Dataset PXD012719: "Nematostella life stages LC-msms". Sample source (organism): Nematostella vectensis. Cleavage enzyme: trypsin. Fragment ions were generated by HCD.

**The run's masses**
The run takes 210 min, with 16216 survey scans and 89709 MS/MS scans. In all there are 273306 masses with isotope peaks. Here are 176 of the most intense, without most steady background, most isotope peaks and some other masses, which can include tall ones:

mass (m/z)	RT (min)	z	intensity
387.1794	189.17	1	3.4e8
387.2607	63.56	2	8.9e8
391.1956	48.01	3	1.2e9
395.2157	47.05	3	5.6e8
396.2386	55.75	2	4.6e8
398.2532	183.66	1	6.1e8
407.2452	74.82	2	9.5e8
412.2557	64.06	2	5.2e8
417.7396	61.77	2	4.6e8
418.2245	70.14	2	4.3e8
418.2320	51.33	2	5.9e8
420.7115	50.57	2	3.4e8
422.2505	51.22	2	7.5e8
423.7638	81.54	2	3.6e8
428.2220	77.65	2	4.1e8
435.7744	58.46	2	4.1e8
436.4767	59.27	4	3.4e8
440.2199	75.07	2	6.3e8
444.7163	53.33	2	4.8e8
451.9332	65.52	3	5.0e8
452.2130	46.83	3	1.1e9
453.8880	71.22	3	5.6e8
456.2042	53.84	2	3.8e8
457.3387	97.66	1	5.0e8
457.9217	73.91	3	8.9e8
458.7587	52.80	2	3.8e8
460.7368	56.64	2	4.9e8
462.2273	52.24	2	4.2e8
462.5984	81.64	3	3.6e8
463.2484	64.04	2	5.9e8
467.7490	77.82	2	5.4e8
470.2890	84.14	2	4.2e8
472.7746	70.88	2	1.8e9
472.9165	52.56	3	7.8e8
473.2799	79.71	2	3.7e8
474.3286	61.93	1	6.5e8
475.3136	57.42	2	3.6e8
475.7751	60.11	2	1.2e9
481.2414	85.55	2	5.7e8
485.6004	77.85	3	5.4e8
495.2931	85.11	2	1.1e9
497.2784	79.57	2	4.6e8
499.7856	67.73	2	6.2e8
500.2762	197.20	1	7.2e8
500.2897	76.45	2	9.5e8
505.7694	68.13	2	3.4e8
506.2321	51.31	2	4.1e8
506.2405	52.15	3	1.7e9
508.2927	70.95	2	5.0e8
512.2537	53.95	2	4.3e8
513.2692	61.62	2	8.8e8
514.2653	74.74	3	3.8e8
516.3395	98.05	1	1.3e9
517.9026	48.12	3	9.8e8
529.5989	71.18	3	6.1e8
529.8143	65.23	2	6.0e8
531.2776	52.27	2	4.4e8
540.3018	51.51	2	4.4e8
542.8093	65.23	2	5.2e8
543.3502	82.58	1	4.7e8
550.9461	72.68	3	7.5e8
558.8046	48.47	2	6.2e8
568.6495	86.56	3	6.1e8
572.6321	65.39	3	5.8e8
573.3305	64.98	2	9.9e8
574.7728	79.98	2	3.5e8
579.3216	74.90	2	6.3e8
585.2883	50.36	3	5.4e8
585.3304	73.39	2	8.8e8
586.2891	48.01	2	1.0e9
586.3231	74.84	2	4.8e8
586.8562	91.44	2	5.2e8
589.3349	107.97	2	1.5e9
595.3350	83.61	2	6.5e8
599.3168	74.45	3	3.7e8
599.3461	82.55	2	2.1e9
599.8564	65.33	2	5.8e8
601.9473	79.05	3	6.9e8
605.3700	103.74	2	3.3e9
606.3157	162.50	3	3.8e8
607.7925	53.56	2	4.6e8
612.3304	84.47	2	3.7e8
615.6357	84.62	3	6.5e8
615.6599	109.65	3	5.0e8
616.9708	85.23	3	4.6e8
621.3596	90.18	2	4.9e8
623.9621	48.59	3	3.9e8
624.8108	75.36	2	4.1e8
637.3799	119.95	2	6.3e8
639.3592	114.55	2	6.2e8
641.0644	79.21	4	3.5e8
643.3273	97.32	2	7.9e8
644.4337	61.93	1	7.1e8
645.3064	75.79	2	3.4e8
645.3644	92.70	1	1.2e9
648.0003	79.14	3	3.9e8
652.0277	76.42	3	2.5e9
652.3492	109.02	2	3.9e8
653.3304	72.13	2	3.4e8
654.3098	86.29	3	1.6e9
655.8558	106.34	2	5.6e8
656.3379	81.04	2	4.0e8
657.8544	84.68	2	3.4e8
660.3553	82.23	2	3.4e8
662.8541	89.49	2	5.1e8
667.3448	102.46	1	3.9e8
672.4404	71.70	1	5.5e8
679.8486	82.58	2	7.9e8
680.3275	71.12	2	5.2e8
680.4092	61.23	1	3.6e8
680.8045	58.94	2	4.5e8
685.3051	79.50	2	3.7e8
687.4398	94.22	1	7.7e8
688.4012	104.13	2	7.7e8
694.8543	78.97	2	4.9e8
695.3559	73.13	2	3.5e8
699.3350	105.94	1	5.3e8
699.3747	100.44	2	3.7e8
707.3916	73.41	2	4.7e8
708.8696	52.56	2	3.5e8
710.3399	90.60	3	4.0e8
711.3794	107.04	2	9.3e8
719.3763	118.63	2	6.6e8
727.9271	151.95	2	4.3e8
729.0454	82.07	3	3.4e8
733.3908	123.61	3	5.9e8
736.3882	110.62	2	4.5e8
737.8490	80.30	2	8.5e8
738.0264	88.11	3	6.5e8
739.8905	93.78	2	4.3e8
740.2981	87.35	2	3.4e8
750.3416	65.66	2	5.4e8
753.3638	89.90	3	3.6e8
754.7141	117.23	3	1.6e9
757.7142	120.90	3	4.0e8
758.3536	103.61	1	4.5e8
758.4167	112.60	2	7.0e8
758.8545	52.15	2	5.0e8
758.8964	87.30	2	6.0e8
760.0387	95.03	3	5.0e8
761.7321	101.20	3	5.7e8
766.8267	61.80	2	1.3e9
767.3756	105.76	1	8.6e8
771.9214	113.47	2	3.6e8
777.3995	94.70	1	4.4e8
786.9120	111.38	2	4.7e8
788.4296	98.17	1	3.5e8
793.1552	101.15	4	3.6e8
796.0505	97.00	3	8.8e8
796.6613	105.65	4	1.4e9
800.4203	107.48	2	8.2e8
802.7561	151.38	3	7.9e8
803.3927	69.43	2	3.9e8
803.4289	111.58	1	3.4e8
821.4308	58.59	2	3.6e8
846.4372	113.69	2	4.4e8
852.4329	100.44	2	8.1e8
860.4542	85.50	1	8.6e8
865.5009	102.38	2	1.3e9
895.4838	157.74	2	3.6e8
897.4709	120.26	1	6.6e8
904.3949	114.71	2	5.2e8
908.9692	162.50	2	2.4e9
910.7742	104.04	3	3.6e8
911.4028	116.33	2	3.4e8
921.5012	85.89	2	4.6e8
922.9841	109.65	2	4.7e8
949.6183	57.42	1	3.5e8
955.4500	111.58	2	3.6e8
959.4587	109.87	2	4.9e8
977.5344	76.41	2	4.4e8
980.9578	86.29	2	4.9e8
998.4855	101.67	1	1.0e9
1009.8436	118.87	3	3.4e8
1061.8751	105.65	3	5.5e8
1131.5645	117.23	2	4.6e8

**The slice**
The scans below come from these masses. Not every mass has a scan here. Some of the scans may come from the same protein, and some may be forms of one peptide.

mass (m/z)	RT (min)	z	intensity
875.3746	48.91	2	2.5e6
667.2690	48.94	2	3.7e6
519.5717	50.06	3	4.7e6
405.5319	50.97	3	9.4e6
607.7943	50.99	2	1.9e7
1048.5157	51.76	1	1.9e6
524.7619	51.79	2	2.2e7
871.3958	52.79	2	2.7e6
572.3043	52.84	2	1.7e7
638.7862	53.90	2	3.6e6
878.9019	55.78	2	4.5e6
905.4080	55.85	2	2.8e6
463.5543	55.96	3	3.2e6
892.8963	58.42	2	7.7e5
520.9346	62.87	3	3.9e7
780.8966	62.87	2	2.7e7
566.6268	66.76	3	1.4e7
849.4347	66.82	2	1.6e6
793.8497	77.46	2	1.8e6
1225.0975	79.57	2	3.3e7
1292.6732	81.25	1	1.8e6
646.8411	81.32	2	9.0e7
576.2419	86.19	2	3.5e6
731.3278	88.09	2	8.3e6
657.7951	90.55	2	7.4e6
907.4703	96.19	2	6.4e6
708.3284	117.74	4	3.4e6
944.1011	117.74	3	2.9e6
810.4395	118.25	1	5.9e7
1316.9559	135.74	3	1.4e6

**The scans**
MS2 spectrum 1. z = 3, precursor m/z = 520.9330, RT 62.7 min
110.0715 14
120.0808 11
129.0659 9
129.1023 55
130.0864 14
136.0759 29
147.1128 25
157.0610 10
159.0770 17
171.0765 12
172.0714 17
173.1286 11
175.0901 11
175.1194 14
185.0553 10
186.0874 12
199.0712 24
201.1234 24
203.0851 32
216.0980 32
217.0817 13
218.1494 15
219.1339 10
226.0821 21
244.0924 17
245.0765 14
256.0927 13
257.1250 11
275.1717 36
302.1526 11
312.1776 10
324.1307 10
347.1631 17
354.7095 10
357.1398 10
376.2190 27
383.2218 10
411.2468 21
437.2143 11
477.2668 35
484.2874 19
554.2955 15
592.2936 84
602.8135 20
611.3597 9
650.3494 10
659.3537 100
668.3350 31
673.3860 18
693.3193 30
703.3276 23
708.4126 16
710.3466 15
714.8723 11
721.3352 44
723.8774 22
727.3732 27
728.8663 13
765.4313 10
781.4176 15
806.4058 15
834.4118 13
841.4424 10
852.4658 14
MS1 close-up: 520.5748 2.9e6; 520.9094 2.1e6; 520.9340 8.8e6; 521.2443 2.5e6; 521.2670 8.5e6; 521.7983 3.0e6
Peak labels:
| m/z | ion |
|---|---|
| 129.0659 | internal-GA |
| 129.1023 | y1-H2O |
| 130.0864 | y1-NH3 |
| 147.1128 | y1 |
| 159.0770 | internal-TG |
| 199.0712 | internal-DT-H2O |
| 201.1234 | y2-NH3 |
| 216.0980 | a2 |
| 217.0817 | internal-DT |
| 218.1494 | y2 |
| 226.0821 | b2-H2O |
| 244.0924 | b2 |
| 245.0765 | internal-ED |
| 275.1717 | y3 |
| 376.2190 | y4 |
| 477.2668 | y5 |
| 484.2874 | internal-LRVD |
| 592.2936 | y6 |
| 602.8135 | y11 2+ |
| 650.3494 | y12-H2O 2+ |
| 659.3537 | y12 2+ |
| 703.3276 | y7-H2O |
| 710.3466 | b6-NH3 |
| 714.8723 | y13-H2O 2+ |
| 721.3352 | y7 |
| 723.8774 | y13 2+ |
| 727.3732 | b6 |
Peptide: NELRVDLEDTTGAK
How sure: confident, 99%

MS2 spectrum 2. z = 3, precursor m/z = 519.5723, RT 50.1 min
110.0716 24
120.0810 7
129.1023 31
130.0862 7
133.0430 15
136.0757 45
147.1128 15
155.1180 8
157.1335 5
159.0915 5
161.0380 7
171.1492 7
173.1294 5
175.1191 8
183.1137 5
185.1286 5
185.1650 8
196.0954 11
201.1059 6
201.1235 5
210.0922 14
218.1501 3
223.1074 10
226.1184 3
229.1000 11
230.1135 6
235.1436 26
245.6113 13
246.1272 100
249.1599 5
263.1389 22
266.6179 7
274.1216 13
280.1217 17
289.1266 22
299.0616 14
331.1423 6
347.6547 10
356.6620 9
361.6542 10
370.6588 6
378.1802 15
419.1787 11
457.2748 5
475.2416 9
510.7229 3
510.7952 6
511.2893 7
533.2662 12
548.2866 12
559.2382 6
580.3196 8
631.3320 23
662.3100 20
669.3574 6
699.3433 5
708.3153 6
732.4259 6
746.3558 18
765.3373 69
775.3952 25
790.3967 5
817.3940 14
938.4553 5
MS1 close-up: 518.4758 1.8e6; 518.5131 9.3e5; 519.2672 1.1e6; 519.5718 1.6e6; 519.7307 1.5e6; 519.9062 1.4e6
Peak labels:
| m/z | ion |
|---|---|
| 110.0716 | imm. H |
| 136.0757 | imm. Y |
| 159.0915 | imm. W |
| 175.1191 | y1 |
| 210.0922 | b4 2+ |
| 245.6113 | b5 2+ |
| 280.1217 | b6-H2O 2+ |
| 289.1266 | b6 2+ |
| 361.6542 | b7-H2O 2+ |
| 370.6588 | b7 2+ |
| 419.1787 | b4 |
| 475.2416 | y3 |
| 559.2382 | b6-H2O |
| 631.3320 | y5 |
| 746.3558 | y6 |
| 817.3940 | y7 |
Peptide: HGSHASYADGVNWR
How sure: confident, 99%

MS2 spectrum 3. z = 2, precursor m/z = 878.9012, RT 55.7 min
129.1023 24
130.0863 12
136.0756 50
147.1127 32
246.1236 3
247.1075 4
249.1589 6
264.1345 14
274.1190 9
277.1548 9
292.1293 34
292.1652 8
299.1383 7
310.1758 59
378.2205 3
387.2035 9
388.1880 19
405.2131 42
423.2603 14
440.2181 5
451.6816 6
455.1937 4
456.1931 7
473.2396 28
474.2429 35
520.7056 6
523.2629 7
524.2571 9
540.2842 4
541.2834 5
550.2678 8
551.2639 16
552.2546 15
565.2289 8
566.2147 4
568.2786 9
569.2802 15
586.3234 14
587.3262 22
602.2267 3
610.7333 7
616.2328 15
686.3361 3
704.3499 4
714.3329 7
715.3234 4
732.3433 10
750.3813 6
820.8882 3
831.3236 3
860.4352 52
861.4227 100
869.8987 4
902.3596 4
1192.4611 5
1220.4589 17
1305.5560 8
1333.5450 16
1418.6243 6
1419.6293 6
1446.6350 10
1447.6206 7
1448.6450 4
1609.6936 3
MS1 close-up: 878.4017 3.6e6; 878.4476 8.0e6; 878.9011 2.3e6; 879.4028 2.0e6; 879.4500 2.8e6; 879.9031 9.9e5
Peak labels:
| m/z | ion |
|---|---|
| 129.1023 | y1-H2O |
| 130.0863 | y1-NH3 |
| 136.0756 | imm. Y |
| 147.1127 | y1 |
| 292.1652 | y2-H2O |
| 310.1758 | y2 |
| 423.2603 | y3 |
| 451.6816 | b9 2+ |
| 566.2147 | b11-H2O 2+ |
| 610.7333 | b12 2+ |
| 616.2328 | b5 |
| 750.3813 | y6-NH3 |
| 820.8882 | y15 2+ |
| 831.3236 | b8 |
| 902.3596 | b9 |
| 1192.4611 | a12 |
| 1220.4589 | b12 |
| 1305.5560 | a13 |
| 1333.5450 | b13 |
| 1418.6243 | a14 |
| 1419.6293 | a14 isotope |
| 1446.6350 | b14 |
| 1609.6936 | b15 |
Peptide: DRDNDSAGASC(cam)AIIYK isolated at M+1
How sure: confident, 99%

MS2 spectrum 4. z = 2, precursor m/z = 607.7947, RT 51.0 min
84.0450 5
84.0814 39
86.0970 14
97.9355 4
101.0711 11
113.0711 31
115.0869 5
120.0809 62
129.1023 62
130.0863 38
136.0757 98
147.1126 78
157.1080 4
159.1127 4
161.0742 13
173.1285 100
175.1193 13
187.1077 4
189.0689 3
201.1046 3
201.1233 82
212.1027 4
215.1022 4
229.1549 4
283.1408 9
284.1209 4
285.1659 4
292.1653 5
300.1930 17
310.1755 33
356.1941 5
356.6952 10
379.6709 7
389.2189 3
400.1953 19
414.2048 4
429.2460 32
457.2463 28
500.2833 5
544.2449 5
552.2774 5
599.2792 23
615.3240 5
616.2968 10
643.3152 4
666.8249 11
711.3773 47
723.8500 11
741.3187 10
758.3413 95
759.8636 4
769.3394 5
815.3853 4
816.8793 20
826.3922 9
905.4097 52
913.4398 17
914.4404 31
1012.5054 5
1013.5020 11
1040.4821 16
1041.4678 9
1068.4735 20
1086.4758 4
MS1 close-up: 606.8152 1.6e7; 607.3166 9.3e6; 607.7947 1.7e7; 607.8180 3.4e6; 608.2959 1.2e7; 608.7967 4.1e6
Peak labels:
| m/z | ion |
|---|---|
| 84.0450 | imm. Q-NH3 |
| 84.0814 | imm. K-NH3 |
| 101.0711 | imm. Q |
| 120.0809 | imm. F |
| 129.1023 | y1-H2O |
| 130.0863 | y1-NH3 |
| 136.0757 | imm. Y |
| 147.1126 | y1 |
| 159.1127 | internal-SV-CO |
| 187.1077 | internal-SV |
| 215.1022 | internal-VD |
| 285.1659 | b2 |
| 292.1653 | y2-H2O |
| 310.1755 | y2 |
| 379.6709 | b7 2+ |
| 400.1953 | b3 |
| 457.2463 | y3 |
| 544.2449 | b5 |
| 599.2792 | parent-NH3 2+ |
| 615.3240 | a6 |
| 643.3152 | b6 |
| 741.3187 | b7-NH3 |
| 758.3413 | b7 |
| 815.3853 | y7 |
| 905.4097 | b8 |
| 1040.4821 | a9 |
| 1068.4735 | b9 |
Peptide: RQDGSVDFYK
How sure: confident, 99%

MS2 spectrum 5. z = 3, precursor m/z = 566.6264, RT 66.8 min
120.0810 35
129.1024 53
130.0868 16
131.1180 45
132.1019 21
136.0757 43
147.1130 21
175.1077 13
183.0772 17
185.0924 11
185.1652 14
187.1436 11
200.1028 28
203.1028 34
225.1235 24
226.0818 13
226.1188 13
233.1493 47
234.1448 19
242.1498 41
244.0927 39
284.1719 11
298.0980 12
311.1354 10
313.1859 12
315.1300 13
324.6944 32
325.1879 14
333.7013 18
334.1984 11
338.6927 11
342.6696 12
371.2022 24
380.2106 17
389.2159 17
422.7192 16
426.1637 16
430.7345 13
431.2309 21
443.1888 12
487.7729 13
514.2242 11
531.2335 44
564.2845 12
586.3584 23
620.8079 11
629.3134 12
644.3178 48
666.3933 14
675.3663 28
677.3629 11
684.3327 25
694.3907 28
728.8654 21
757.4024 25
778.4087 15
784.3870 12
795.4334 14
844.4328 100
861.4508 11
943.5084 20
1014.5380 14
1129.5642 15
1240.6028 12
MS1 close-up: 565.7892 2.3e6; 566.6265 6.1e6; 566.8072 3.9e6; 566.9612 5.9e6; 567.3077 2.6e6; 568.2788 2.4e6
Peak labels:
| m/z | ion |
|---|---|
| 129.1024 | y1-H2O |
| 130.0868 | y1-NH3 |
| 147.1130 | y1 |
| 225.1235 | b2-NH3 |
| 234.1448 | y2 |
| 242.1498 | b2 |
| 313.1859 | b3 |
| 315.1300 | internal-QDA |
| 371.2022 | y3 |
| 422.7192 | y7 2+ |
| 443.1888 | internal-AQQD |
| 531.2335 | y4 |
| 620.8079 | y11-NH3 2+ |
| 629.3134 | y11 2+ |
| 644.3178 | y5 |
| 684.3327 | b6 |
| 728.8654 | y13 2+ |
| 757.4024 | y6 |
| 784.3870 | y14-NH3 2+ |
| 844.4328 | y7 |
| 943.5084 | y8 |
| 1014.5380 | y9 |
| 1129.5642 | y10 |
| 1240.6028 | y11-NH3 |
Peptide: IQAQQDAVSLIC(cam)HSK
How sure: confident, 99%

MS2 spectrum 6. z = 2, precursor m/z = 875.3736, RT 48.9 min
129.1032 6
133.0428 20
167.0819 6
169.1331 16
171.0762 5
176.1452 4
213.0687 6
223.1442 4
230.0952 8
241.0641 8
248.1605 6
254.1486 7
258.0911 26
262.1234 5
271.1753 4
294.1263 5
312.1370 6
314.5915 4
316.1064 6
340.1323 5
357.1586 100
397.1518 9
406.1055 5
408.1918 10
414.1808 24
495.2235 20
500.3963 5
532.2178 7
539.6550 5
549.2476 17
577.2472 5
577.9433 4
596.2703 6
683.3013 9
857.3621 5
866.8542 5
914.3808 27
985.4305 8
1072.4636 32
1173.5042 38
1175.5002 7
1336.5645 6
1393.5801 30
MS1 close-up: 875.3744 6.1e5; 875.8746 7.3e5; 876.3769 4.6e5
Peak labels:
| m/z | ion |
|---|---|
| 129.1032 | y1-H2O |
| 133.0428 | a1 |
| 230.0952 | a2 |
| 248.1605 | y2 |
| 254.1486 | internal-PVG |
| 258.0911 | b2 |
| 357.1586 | b3 |
| 408.1918 | y3 |
| 414.1808 | b4 |
| 495.2235 | y4 |
| 549.2476 | a5 |
| 577.2472 | b5 |
| 596.2703 | y5 |
| 683.3013 | y6 |
| 857.3621 | y8 |
| 866.8542 | parent-NH3 2+ |
| 914.3808 | y9 |
| 985.4305 | y10 |
| 1072.4636 | y11 |
| 1173.5042 | y12 |
| 1336.5645 | y13 |
| 1393.5801 | y14 |
Peptide: C(cam)PVGYTSAGSSSTSC(cam)TK
How sure: confident, 99%

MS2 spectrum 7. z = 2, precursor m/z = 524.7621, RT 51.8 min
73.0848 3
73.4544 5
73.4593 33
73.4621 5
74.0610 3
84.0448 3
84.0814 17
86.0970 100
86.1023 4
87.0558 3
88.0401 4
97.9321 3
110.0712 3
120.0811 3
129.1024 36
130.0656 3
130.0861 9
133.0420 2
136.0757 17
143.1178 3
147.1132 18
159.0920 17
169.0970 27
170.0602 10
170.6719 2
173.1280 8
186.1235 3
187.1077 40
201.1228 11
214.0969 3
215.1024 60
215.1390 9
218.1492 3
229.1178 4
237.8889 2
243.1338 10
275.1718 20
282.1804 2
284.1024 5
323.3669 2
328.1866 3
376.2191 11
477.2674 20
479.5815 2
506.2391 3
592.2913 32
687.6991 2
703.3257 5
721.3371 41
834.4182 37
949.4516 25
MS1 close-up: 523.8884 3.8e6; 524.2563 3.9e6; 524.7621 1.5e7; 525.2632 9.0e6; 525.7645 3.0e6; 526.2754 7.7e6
Against scan 1, the neutral mass is about 512.27 Da lighter. Recurring here: scan 1's y1, y2, y3, y4, y5, y6 and y7. Shifted by that mass: that scan's b6 to 215.1024 (b2 here).
Peak labels:
| m/z | ion |
|---|---|
| 74.0610 | imm. T |
| 84.0448 | imm. E-H2O |
| 84.0814 | imm. K-NH3 |
| 86.0970 | imm. L/I |
| 88.0401 | imm. D |
| 129.1024 | y1-H2O |
| 130.0861 | y1-NH3 |
| 147.1132 | y1 |
| 187.1077 | a2 |
| 201.1228 | y2-NH3 |
| 215.1024 | b2 |
| 215.1390 | internal-LE-CO |
| 218.1492 | y2 |
| 229.1178 | internal-DL |
| 243.1338 | internal-LE |
| 275.1718 | y3 |
| 328.1866 | b3 |
| 376.2191 | y4 |
| 477.2674 | y5 |
| 592.2913 | y6 |
| 703.3257 | y7-H2O |
| 721.3371 | y7 |
| 834.4182 | y8 |
| 949.4516 | y9 |
Peptide: VDLEDTTGAK
How sure: confident, 99%

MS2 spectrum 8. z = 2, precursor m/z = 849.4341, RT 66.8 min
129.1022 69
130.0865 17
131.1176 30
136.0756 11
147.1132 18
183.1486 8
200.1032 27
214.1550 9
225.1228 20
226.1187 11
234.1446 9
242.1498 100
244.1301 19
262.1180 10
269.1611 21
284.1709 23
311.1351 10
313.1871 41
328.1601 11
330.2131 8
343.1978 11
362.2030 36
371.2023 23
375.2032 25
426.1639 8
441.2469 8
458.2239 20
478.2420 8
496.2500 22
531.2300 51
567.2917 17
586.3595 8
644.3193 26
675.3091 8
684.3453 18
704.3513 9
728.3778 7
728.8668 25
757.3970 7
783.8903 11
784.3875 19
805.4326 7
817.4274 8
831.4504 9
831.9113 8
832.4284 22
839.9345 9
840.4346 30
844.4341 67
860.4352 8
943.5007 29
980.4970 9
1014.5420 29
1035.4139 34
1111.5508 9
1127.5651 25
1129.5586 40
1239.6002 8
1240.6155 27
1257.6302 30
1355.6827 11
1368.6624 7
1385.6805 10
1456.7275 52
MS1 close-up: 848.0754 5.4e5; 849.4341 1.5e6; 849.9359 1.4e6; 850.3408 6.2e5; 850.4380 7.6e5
The same neutral mass as scan 5, in a different charge state and at about the same time. The peaks in common include scan 5's y4, y5, y6, y7, y8, y9, y10 and y13 2+.
Peak labels:
| m/z | ion |
|---|---|
| 129.1022 | y1-H2O |
| 130.0865 | y1-NH3 |
| 147.1132 | y1 |
| 200.1032 | internal-QA |
| 214.1550 | a2 |
| 225.1228 | b2-NH3 |
| 234.1446 | y2 |
| 242.1498 | b2 |
| 313.1871 | b3 |
| 328.1601 | internal-QAQ |
| 371.2023 | y3 |
| 441.2469 | b4 |
| 531.2300 | y4 |
| 644.3193 | y5 |
| 684.3453 | y12-H2O 2+ |
| 728.8668 | y13 2+ |
| 757.3970 | y6 |
| 783.8903 | y14-H2O 2+ |
| 784.3875 | y14-NH3 2+ |
| 840.4346 | parent-H2O 2+ |
| 844.4341 | y7 |
| 943.5007 | y8 |
| 1014.5420 | y9 |
| 1111.5508 | y10-H2O |
| 1129.5586 | y10 |
| 1239.6002 | y11-H2O |
| 1240.6155 | y11-NH3 |
| 1257.6302 | y11 |
| 1368.6624 | y12-NH3 |
| 1385.6805 | y12 |
| 1456.7275 | y13 |
Peptide: IQAQQDAVSLIC(cam)HSK
How sure: confident, 99%

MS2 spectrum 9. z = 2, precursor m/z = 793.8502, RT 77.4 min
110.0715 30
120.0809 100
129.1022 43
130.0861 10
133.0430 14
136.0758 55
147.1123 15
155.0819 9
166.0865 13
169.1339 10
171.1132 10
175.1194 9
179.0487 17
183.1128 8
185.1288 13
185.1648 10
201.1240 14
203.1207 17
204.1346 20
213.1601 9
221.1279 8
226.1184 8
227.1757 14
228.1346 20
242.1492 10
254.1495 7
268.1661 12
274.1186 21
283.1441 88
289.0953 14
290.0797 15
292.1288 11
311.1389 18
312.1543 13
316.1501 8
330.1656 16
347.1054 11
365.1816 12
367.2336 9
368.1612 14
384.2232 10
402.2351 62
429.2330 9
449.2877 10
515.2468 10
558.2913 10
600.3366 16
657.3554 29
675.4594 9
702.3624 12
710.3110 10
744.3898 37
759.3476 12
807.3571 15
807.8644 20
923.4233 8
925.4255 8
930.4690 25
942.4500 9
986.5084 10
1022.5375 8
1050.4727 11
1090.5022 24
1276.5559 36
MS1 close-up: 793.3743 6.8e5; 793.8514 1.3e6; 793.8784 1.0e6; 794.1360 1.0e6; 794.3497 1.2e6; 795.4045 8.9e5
Peak labels:
| m/z | ion |
|---|---|
| 120.0809 | imm. F |
| 129.1022 | y1-H2O |
| 130.0861 | y1-NH3 |
| 133.0430 | imm. C(cam) |
| 136.0758 | imm. Y |
| 147.1123 | y1 |
| 155.0819 | internal-GP |
| 204.1346 | y2 |
| 274.1186 | internal-WS |
| 283.1441 | a2 |
| 290.0797 | internal-EC(cam) |
| 311.1389 | b2 |
| 347.1054 | internal-GEC(cam) |
| 368.1612 | b3 |
| 384.2232 | y4-H2O |
| 402.2351 | y4 |
| 600.3366 | y6 |
| 657.3554 | y7 |
| 744.3898 | y8 |
| 930.4690 | y9 |
| 1090.5022 | y10 |
| 1276.5559 | y12 |
Peptide: FYGEC(cam)WSGPTPTGK
How sure: confident, 99%

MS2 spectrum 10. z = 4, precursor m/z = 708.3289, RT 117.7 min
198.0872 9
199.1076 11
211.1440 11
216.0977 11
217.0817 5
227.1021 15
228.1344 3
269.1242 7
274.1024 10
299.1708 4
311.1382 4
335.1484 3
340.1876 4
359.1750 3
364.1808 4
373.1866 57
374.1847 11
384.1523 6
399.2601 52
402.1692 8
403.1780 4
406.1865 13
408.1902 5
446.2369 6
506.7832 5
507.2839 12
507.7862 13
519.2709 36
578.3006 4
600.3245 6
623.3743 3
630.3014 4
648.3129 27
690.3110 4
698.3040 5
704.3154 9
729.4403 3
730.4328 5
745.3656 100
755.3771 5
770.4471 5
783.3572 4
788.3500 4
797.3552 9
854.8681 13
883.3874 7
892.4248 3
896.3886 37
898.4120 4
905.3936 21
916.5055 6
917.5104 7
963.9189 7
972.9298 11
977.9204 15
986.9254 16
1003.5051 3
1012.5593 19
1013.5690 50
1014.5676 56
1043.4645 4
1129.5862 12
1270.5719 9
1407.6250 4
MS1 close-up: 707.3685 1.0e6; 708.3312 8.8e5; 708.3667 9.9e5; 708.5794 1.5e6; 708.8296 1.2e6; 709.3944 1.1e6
Peak labels:
| m/z | ion |
|---|---|
| 199.1076 | internal-PE-CO |
| 211.1440 | internal-IP |
| 217.0817 | b2 |
| 227.1021 | internal-PE |
| 335.1484 | y2 |
| 340.1876 | internal-IPE |
| 364.1808 | y6-H2O 2+ |
| 373.1866 | y6 2+ |
| 406.1865 | y3 |
| 519.2709 | y4 |
| 630.3014 | y5-H2O |
| 648.3129 | y5 |
| 698.3040 | b7 |
| 704.3154 | b13 2+ |
| 745.3656 | y6 |
| 788.3500 | b14-H2O 2+ |
| 797.3552 | b14 2+ |
| 854.8681 | b15 2+ |
| 896.3886 | b16-H2O 2+ |
| 905.3936 | b16 2+ |
| 977.9204 | b17-H2O 2+ |
| 986.9254 | b17 2+ |
| 1003.5051 | y8-H2O |
| 1043.4645 | b18 2+ |
| 1270.5719 | b12 |
| 1407.6250 | b13 |
Peptide: TDISSGHSIDWAHWDTYIPELAC(cam)R
How sure: confident, 99%

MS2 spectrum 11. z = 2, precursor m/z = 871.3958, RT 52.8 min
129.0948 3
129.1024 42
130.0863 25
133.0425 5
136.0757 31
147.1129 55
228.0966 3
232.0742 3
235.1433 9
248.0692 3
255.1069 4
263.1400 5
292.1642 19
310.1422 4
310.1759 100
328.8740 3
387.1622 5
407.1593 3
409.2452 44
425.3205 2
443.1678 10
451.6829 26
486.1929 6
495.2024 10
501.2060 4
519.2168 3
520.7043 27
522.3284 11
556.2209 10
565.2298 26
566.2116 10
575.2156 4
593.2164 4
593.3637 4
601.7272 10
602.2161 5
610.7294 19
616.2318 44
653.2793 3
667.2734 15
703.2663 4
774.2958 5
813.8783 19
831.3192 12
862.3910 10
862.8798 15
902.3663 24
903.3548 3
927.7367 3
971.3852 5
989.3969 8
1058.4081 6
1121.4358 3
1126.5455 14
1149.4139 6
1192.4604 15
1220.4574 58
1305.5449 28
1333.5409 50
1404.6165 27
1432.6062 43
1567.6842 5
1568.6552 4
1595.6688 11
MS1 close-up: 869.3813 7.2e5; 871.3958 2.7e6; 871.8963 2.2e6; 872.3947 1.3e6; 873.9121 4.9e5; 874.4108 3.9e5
Peak labels:
| m/z | ion |
|---|---|
| 129.1024 | y1-H2O |
| 130.0863 | y1-NH3 |
| 133.0425 | imm. C(cam) |
| 136.0757 | imm. Y |
| 147.1129 | y1 |
| 232.0742 | internal-C(cam)A |
| 235.1433 | internal-VY-CO |
| 248.0692 | internal-SC(cam) |
| 255.1069 | b2-NH3 |
| 263.1400 | internal-VY |
| 292.1642 | y2-H2O |
| 310.1759 | y2 |
| 387.1622 | b3 |
| 407.1593 | b8-H2O 2+ |
| 409.2452 | y3 |
| 443.1678 | b9-NH3 2+ |
| 451.6829 | b9 2+ |
| 486.1929 | b10-H2O 2+ |
| 495.2024 | b10 2+ |
| 501.2060 | b4 |
| 522.3284 | y4 |
| 566.2116 | b11-H2O 2+ |
| 575.2156 | b11 2+ |
| 593.3637 | y5 |
| 601.7272 | b12-H2O 2+ |
| 602.2161 | b12-NH3 2+ |
| 610.7294 | b12 2+ |
| 616.2318 | b5 |
| 667.2734 | b13 2+ |
| 703.2663 | b6 |
| 774.2958 | b7 |
| 813.8783 | y15 2+ |
| 831.3192 | b8 |
| 862.3910 | parent-H2O 2+ |
| 862.8798 | parent-NH3 2+ |
| 902.3663 | b9 |
| 971.3852 | b10-H2O |
| 989.3969 | b10 |
| 1126.5455 | y11 |
| 1149.4139 | b11 |
| 1192.4604 | a12 |
| 1220.4574 | b12 |
| 1305.5449 | a13 |
| 1333.5409 | b13 |
| 1404.6165 | a14 |
| 1432.6062 | b14 |
| 1567.6842 | a15 |
| 1595.6688 | b15 |
Peptide: DRDNDSAGASC(cam)AIVYK
How sure: confident, 99%

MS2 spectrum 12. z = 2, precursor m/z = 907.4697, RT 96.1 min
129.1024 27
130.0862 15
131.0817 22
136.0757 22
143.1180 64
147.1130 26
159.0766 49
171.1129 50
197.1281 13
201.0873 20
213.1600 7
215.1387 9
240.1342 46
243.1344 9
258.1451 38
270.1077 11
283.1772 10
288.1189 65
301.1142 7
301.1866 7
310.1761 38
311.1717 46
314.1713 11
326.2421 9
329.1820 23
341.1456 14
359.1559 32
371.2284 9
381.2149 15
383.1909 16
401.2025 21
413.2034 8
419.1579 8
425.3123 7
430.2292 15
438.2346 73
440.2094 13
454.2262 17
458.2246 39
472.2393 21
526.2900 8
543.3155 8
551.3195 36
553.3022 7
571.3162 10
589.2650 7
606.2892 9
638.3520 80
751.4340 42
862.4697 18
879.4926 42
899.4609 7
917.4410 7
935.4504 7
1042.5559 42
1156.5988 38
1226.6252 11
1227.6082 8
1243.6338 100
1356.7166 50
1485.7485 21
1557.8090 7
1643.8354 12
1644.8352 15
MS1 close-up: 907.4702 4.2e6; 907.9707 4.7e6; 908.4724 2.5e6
Peak labels:
| m/z | ion |
|---|---|
| 129.1024 | y1-H2O |
| 130.0862 | y1-NH3 |
| 131.0817 | internal-SA-CO |
| 136.0757 | imm. Y |
| 143.1180 | a2 |
| 147.1130 | y1 |
| 159.0766 | internal-SA |
| 171.1129 | b2 |
| 201.0873 | internal-AE |
| 215.1387 | internal-EL-CO |
| 240.1342 | b3-H2O |
| 243.1344 | internal-EL |
| 258.1451 | b3 |
| 270.1077 | internal-SAE-H2O |
| 288.1189 | internal-SAE |
| 301.1866 | a4 |
| 310.1761 | y2 |
| 311.1717 | b4-H2O |
| 314.1713 | internal-AEL |
| 329.1820 | b4 |
| 371.2284 | internal-LSLG |
| 381.2149 | y3 |
| 401.2025 | internal-SAEL |
| 430.2292 | a5 |
| 438.2346 | y4 |
| 440.2094 | b5-H2O |
| 458.2246 | b5 |
| 551.3195 | y5 |
| 553.3022 | b6-H2O |
| 638.3520 | y6 |
| 751.4340 | y7 |
| 862.4697 | y8-NH3 |
| 879.4926 | y8 |
| 917.4410 | b9-H2O |
| 935.4504 | b9 |
| 1042.5559 | y9 |
| 1156.5988 | y10 |
| 1243.6338 | y11 |
| 1356.7166 | y12 |
| 1485.7485 | y13 |
| 1643.8354 | y15 |
| 1644.8352 | y15 isotope |
Peptide: AVSAELSNYQLSLGAYK
How sure: confident, 99%

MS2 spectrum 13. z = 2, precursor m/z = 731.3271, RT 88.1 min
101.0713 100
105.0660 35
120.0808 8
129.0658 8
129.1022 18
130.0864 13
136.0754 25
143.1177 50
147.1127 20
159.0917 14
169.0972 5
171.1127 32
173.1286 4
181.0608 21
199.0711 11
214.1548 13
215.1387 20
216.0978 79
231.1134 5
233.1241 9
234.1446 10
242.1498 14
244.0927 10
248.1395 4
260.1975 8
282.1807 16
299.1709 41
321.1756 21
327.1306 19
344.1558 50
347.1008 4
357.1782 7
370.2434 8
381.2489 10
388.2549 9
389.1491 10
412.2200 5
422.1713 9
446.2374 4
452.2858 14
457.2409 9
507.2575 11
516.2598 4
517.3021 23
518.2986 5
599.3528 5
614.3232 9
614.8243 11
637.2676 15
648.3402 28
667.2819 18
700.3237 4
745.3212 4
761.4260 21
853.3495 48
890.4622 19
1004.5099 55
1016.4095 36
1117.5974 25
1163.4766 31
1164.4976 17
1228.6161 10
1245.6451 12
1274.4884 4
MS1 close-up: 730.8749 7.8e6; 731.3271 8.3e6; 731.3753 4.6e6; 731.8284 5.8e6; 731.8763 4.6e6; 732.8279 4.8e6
Peak labels:
| m/z | ion |
|---|---|
| 101.0713 | imm. Q |
| 120.0808 | imm. F |
| 129.1022 | y1-H2O |
| 130.0864 | y1-NH3 |
| 136.0754 | imm. Y |
| 143.1177 | a2 |
| 147.1127 | y1 |
| 159.0917 | imm. W |
| 171.1127 | b2 |
| 234.1446 | y2 |
| 299.1709 | b3 |
| 321.1756 | y3 |
| 347.1008 | internal-GEC(cam) |
| 446.2374 | b4 |
| 507.2575 | y4 |
| 637.2676 | y10-H2O 2+ |
| 667.2819 | y5 |
| 853.3495 | y7 |
| 1016.4095 | y8 |
| 1163.4766 | y9 |
Peptide: GLQFYGEC(cam)WSSK
How sure: confident, 99%

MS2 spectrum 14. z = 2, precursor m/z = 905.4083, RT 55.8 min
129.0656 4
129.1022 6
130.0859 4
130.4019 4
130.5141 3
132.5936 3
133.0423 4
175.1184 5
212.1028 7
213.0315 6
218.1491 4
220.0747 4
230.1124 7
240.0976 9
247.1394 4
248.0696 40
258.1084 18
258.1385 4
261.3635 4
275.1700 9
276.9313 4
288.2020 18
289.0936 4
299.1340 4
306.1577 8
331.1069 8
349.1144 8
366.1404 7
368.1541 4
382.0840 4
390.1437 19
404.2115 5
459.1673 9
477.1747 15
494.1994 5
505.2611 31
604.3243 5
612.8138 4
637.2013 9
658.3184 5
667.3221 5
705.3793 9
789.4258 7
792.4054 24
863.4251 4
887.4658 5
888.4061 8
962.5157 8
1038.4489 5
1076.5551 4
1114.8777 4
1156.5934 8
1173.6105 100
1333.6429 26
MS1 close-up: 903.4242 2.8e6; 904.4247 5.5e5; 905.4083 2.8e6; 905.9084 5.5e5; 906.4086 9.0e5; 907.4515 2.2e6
Peak labels:
| m/z | ion |
|---|---|
| 129.0656 | internal-GA |
| 129.1022 | y1-H2O |
| 130.0859 | y1-NH3 |
| 133.0423 | imm. C(cam) |
| 212.1028 | internal-PN |
| 218.1491 | y2 |
| 220.0747 | a2 |
| 230.1124 | internal-TQ |
| 240.0976 | internal-EGA-H2O |
| 248.0696 | b2 |
| 258.1084 | internal-EGA |
| 275.1700 | y3 |
| 289.0936 | internal-QC(cam) |
| 331.1069 | b3-H2O |
| 349.1144 | b3 |
| 390.1437 | internal-C(cam)TQ |
| 404.2115 | y4 |
| 459.1673 | b4-H2O |
| 477.1747 | b4 |
| 505.2611 | y5 |
| 604.3243 | y6 |
| 637.2013 | b5 |
| 658.3184 | y13-H2O 2+ |
| 667.3221 | y13 2+ |
| 705.3793 | y7 |
| 792.4054 | y8 |
| 887.4658 | y9-H2O |
| 962.5157 | y10 |
| 1076.5551 | y11 |
| 1156.5934 | y12-NH3 |
| 1173.6105 | y12 |
| 1333.6429 | y13 |
Peptide: SC(cam)TQC(cam)PNGLSTVTEGAK
How sure: confident, 99%

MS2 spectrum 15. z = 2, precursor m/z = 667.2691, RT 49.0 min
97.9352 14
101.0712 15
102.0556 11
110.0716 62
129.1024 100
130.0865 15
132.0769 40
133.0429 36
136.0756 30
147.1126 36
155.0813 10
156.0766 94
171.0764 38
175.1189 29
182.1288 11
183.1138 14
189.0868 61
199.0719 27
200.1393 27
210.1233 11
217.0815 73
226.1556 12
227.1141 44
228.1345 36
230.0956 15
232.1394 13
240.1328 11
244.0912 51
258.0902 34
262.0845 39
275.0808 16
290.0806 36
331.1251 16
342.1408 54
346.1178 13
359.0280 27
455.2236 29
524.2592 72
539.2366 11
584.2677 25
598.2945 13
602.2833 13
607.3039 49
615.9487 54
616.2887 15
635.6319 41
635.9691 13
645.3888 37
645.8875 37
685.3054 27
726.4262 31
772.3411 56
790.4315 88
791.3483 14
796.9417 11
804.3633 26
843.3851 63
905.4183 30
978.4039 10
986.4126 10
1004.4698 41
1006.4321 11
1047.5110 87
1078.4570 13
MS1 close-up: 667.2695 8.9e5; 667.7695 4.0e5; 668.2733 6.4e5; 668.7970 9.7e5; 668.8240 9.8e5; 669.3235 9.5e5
Peak labels:
| m/z | ion |
|---|---|
| 102.0556 | imm. E |
| 110.0716 | imm. H |
| 133.0429 | imm. C(cam) |
| 156.0766 | y1 |
| 189.0868 | a2 |
| 199.0719 | b2-H2O |
| 217.0815 | b2 |
| 227.1141 | y2 |
| 331.1251 | b3 |
| 342.1408 | y3 |
| 346.1178 | internal-NC(cam)A |
| 455.2236 | y4 |
| 584.2677 | y5 |
| 772.3411 | y7 |
| 843.3851 | y8 |
Peptide: SENC(cam)ASTEIDAH
How sure: confident, 99%

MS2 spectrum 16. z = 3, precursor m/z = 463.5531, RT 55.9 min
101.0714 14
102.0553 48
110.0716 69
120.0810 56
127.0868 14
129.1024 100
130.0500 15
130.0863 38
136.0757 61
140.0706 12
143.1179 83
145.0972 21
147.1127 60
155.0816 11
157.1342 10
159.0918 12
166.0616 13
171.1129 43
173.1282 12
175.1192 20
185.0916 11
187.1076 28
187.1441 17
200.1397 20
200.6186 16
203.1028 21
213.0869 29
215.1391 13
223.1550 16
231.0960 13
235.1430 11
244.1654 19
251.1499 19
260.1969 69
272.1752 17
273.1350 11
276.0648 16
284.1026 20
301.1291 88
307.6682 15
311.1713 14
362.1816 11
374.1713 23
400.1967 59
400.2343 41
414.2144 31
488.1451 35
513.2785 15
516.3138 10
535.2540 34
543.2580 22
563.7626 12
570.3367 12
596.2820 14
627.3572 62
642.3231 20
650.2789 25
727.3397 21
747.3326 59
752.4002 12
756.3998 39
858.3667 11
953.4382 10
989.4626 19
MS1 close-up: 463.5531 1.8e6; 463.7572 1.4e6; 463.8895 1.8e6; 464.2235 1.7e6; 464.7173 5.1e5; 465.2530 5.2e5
Peak labels:
| m/z | ion |
|---|---|
| 102.0553 | imm. E |
| 110.0716 | imm. H |
| 129.1024 | y1-H2O |
| 130.0863 | y1-NH3 |
| 136.0757 | imm. Y |
| 147.1127 | y1 |
| 235.1430 | a2 |
| 260.1969 | y2 |
| 374.1713 | y6 2+ |
| 400.1967 | b3 |
| 414.2144 | internal-YHI |
| 488.1451 | internal-PDC(cam)D |
| 513.2785 | b4 |
| 535.2540 | y4 |
| 543.2580 | internal-YHIE |
| 563.7626 | y9 2+ |
| 642.3231 | b5 |
| 650.2789 | y5 |
| 747.3326 | y6 |
| 858.3667 | y7-H2O |
| 989.4626 | y8 |
Peptide: VYHIEPDC(cam)DLK
How sure: confident, 99%

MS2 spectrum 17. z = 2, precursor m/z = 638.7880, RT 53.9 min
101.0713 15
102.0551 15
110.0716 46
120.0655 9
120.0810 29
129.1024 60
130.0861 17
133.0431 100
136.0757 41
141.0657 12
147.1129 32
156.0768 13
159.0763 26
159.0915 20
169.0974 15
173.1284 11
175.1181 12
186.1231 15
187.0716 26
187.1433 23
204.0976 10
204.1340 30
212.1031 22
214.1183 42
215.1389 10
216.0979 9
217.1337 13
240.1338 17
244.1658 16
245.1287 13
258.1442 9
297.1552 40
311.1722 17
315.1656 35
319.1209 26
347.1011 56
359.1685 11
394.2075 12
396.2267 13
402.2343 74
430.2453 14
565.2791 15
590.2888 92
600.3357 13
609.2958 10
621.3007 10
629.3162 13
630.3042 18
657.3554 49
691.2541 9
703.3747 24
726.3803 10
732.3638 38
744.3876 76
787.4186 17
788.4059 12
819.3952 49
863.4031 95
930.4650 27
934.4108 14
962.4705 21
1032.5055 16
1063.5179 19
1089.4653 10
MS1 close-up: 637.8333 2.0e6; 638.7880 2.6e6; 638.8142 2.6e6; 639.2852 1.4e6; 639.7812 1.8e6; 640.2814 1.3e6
Relative to scan 9, the neutral mass is about 310.12 Da lighter. Shared peaks include scan 9's y1, y2, y4, y6, y7, y8 and y9.
Peak labels:
| m/z | ion |
|---|---|
| 102.0551 | imm. E |
| 129.1024 | y1-H2O |
| 130.0861 | y1-NH3 |
| 133.0431 | imm. C(cam) |
| 147.1129 | y1 |
| 159.0763 | a2 |
| 159.0915 | imm. W |
| 186.1231 | y2-H2O |
| 187.0716 | b2 |
| 204.1340 | y2 |
| 347.1011 | b3 |
| 402.2343 | y4 |
| 600.3357 | y6 |
| 657.3554 | y7 |
| 726.3803 | y8-H2O |
| 744.3876 | y8 |
| 930.4650 | y9 |
Peptide: GEC(cam)WSGPTPTGK
How sure: confident, 99%

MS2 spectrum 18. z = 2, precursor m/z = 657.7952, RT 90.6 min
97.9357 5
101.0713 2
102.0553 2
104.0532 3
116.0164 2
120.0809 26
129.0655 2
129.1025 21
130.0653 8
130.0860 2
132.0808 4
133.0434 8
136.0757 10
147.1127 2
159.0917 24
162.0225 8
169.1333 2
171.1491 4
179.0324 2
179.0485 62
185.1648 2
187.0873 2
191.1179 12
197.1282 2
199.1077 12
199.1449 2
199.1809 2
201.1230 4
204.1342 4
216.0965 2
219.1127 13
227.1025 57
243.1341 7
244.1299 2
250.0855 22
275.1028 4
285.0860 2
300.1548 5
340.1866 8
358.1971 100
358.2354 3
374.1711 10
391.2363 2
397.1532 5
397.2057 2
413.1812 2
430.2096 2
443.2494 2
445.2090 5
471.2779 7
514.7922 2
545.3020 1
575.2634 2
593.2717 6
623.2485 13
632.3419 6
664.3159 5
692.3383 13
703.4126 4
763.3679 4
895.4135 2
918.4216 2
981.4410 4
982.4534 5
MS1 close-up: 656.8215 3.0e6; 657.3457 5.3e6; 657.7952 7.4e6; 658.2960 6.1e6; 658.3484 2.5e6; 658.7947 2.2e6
Peak labels:
| m/z | ion |
|---|---|
| 102.0553 | imm. E |
| 120.0809 | imm. F |
| 133.0434 | imm. C(cam) |
| 136.0757 | imm. Y |
| 159.0917 | imm. W |
| 179.0485 | y1 |
| 250.0855 | y2 |
| 374.1711 | internal-PEF |
| 391.2363 | internal-KYV |
| 397.1532 | y3 |
| 413.1812 | b3-NH3 |
| 430.2096 | b3 |
| 445.2090 | internal-PEFA |
| 575.2634 | b4-H2O |
| 593.2717 | b4 |
| 623.2485 | y5 |
| 692.3383 | b5 |
Peptide: WDKYVPEFAC(cam)
How sure: confident, 99%

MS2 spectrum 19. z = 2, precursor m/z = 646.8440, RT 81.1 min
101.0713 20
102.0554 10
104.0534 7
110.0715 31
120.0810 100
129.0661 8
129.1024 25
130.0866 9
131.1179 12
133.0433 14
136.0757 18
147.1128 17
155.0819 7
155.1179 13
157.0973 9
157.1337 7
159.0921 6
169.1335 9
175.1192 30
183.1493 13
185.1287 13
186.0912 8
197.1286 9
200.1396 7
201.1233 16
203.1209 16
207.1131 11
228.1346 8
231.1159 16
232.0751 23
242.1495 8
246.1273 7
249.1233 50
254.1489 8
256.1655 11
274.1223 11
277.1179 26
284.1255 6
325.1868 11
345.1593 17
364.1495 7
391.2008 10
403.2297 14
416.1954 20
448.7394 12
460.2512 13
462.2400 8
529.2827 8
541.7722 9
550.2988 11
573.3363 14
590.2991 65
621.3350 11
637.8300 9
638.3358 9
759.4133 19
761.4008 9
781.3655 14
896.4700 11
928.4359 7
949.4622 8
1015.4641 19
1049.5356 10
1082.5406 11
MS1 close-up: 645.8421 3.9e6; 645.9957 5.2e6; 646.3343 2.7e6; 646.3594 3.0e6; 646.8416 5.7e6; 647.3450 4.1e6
Peak labels:
| m/z | ion |
|---|---|
| 102.0554 | imm. E |
| 110.0715 | imm. H |
| 159.0921 | imm. W |
| 175.1192 | y1 |
| 183.1493 | a2 |
| 284.1255 | internal-PGE |
| 403.2297 | y3 |
| 448.7394 | y7 2+ |
| 460.2512 | y4 |
| 541.7722 | y9 2+ |
| 573.3363 | y5 |
| 590.2991 | y10 2+ |
| 637.8300 | parent-H2O 2+ |
| 638.3358 | parent-H2O 2+ isotope |
| 759.4133 | y6 |
| 896.4700 | y7 |
| 1082.5406 | y9 |
Peptide: LPGEHWLGLDR
How sure: confident, 99%

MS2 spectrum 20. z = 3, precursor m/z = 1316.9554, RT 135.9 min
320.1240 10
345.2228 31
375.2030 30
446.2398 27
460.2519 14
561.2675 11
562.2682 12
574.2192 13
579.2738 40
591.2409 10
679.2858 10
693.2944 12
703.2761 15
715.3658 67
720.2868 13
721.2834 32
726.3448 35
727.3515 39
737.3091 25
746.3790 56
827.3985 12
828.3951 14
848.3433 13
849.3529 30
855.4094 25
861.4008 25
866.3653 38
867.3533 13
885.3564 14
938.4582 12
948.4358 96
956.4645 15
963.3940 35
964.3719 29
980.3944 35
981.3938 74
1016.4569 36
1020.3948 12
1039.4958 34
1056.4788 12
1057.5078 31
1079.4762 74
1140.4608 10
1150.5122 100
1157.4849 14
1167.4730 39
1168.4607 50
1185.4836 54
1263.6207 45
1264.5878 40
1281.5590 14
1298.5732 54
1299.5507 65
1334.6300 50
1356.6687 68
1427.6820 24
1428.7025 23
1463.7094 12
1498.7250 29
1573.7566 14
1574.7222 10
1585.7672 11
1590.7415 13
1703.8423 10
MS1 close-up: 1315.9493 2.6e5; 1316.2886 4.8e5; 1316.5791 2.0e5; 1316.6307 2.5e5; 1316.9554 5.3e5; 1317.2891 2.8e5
Peak labels:
| m/z | ion |
|---|---|
| 345.2228 | y3 |
| 460.2519 | y4 |
| 746.3790 | y7 |
| 855.4094 | b10 |
| 861.4008 | y8 |
| 938.4582 | b11-H2O |
| 948.4358 | y9 |
| 956.4645 | b11 |
| 1039.4958 | b12-H2O |
| 1057.5078 | b12 |
| 1079.4762 | y10 |
| 1150.5122 | y11 |
| 1334.6300 | y13 |
| 1590.7415 | y15 |
| 1703.8423 | y16 |
Peptide: ATGTPAEGGLTTPVQASDQEEAMLQQALAMSDSAQDIGR isolated at M+3
How sure: probable, 85%

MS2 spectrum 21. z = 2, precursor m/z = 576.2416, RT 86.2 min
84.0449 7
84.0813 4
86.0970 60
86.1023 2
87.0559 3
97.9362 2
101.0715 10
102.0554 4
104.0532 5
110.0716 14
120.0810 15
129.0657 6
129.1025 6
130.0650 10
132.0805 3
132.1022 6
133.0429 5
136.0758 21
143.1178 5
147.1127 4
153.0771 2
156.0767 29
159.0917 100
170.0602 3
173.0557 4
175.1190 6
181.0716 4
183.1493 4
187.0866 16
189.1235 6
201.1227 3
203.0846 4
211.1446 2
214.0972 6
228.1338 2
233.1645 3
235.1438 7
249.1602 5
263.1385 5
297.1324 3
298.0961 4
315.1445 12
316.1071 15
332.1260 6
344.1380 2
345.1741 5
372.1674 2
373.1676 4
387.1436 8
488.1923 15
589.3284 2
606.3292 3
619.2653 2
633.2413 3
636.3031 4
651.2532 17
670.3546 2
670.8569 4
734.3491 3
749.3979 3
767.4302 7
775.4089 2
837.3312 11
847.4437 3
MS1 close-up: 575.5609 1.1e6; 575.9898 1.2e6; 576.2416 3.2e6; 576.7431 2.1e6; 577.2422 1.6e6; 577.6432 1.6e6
Peak labels:
| m/z | ion |
|---|---|
| 101.0715 | a2 |
| 110.0716 | imm. H |
| 129.0657 | b2 |
| 133.0429 | imm. C(cam) |
| 136.0758 | imm. Y |
| 156.0767 | y1 |
| 159.0917 | imm. W |
| 297.1324 | b3-H2O |
| 298.0961 | y2-H2O |
| 315.1445 | b3 |
| 316.1071 | y2 |
| 373.1676 | internal-WW |
| 387.1436 | y3 |
| 488.1923 | y4 |
| 633.2413 | y5-H2O |
| 651.2532 | y5 |
| 837.3312 | y6 |
Peptide: GAWWYTAC(cam)H
How sure: confident, 99%

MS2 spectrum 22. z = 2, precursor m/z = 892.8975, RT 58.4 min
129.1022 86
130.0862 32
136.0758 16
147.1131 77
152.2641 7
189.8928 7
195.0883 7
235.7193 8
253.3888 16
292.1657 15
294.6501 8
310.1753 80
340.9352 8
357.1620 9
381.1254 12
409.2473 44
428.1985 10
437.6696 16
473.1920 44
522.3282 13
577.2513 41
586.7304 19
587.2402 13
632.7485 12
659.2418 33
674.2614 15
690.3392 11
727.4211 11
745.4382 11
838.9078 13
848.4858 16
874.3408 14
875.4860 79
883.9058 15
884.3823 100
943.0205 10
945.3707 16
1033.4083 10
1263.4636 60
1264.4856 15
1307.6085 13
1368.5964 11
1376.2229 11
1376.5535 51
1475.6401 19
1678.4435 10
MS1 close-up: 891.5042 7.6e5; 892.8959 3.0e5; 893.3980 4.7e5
Peak labels: -
Peptide: unidentified

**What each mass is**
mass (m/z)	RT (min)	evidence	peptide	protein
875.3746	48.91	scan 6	C(cam)PVGYTSAGSSSTSC(cam)TK	Tyrosine-protein kinase ephrin type A/B receptor-like domain-containing protein (A7SNM9)
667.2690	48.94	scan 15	SENC(cam)ASTEIDAH	Uncharacterized protein (A7S8B2)
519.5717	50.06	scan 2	HGSHASYADGVNWR	Fibrinogen C-terminal domain-containing protein (A7SLX6)
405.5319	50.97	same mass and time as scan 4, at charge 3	RQDGSVDFYK	Fibrinogen C-terminal domain-containing protein (A7SLX6)
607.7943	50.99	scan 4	RQDGSVDFYK	Fibrinogen C-terminal domain-containing protein (A7SLX6)
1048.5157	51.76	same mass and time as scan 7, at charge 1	VDLEDTTGAK	Fibrinogen C-terminal domain-containing protein (A7SLX6)
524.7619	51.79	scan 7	VDLEDTTGAK	Fibrinogen C-terminal domain-containing protein (A7SLX6)
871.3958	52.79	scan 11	DRDNDSAGASC(cam)AIVYK	a variant or close relative of Fibrinogen C-terminal domain-containing protein (A7SLX6)
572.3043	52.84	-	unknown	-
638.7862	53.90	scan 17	GEC(cam)WSGPTPTGK	Uncharacterized protein (A7S8B2)
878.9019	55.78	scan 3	DRDNDSAGASC(cam)AIIYK isolated at M+1	Fibrinogen C-terminal domain-containing protein (A7SLX6)
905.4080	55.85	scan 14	SC(cam)TQC(cam)PNGLSTVTEGAK	Tyrosine-protein kinase ephrin type A/B receptor-like domain-containing protein (A7SNM9)
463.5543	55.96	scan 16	VYHIEPDC(cam)DLK	Uncharacterized protein (A7S8B2)
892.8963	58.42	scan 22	unknown	-
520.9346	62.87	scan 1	NELRVDLEDTTGAK	Fibrinogen C-terminal domain-containing protein (A7SLX6)
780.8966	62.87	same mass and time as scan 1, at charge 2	NELRVDLEDTTGAK	Fibrinogen C-terminal domain-containing protein (A7SLX6)
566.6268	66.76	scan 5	IQAQQDAVSLIC(cam)HSK	26S proteasome non-ATPase regulatory subunit 4 (A7SYY2)
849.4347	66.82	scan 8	IQAQQDAVSLIC(cam)HSK	26S proteasome non-ATPase regulatory subunit 4 (A7SYY2)
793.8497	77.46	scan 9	FYGEC(cam)WSGPTPTGK	Uncharacterized protein (A7S8B2)
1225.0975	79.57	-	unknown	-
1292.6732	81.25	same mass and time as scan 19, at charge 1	LPGEHWLGLDR	Fibrinogen C-terminal domain-containing protein (A7SLX6)
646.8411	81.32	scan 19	LPGEHWLGLDR	Fibrinogen C-terminal domain-containing protein (A7SLX6)
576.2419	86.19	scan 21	GAWWYTAC(cam)H	Fibrinogen C-terminal domain-containing protein (A7SLX6)
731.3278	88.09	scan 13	GLQFYGEC(cam)WSSK	Uncharacterized protein (A7S8B2)
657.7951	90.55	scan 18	WDKYVPEFAC(cam)	Uncharacterized protein (A7S8B2)
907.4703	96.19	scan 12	AVSAELSNYQLSLGAYK	Fibrinogen C-terminal domain-containing protein (A7SLX6)
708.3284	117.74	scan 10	TDISSGHSIDWAHWDTYIPELAC(cam)R	Uncharacterized protein (A7S8B2)
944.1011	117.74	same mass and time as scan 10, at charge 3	TDISSGHSIDWAHWDTYIPELAC(cam)R	Uncharacterized protein (A7S8B2)
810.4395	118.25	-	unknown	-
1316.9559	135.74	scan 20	ATGTPAEGGLTTPVQASDQEEAMLQQALAMSDSAQDIGR isolated at M+3	26S proteasome non-ATPase regulatory subunit 4 (A7SYY2)

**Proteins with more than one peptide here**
- Scans 1, 2, 3, 4, 7, 11, 12, 19 and 21: 9 peptides of Fibrinogen C-terminal domain-containing protein (NEMVEDRAFT_v1g123220, A7SLX6) or of its close relatives.
- Scans 5, 8 and 20: 2 peptides of 26S proteasome non-ATPase regulatory subunit 4 (NEMVEDRAFT_v1g236108, A7SYY2). These scans cover residues 26-40 and 236-274 of its 400 residues.
- Scans 6 and 14: 2 peptides of Tyrosine-protein kinase ephrin type A/B receptor-like domain-containing protein (NEMVEDRAFT_v1g215021, A7SNM9). These scans cover residues 44-60 and 114-130 of its 145 residues.
- Scans 9, 10, 13, 15, 16, 17 and 18: 7 peptides of Uncharacterized protein (NEMVEDRAFT_v1g243529, A7S8B2). These scans cover residues 111-120, 138-151, 159-170, 193-203, 233-256 and 270-281 of its 361 residues.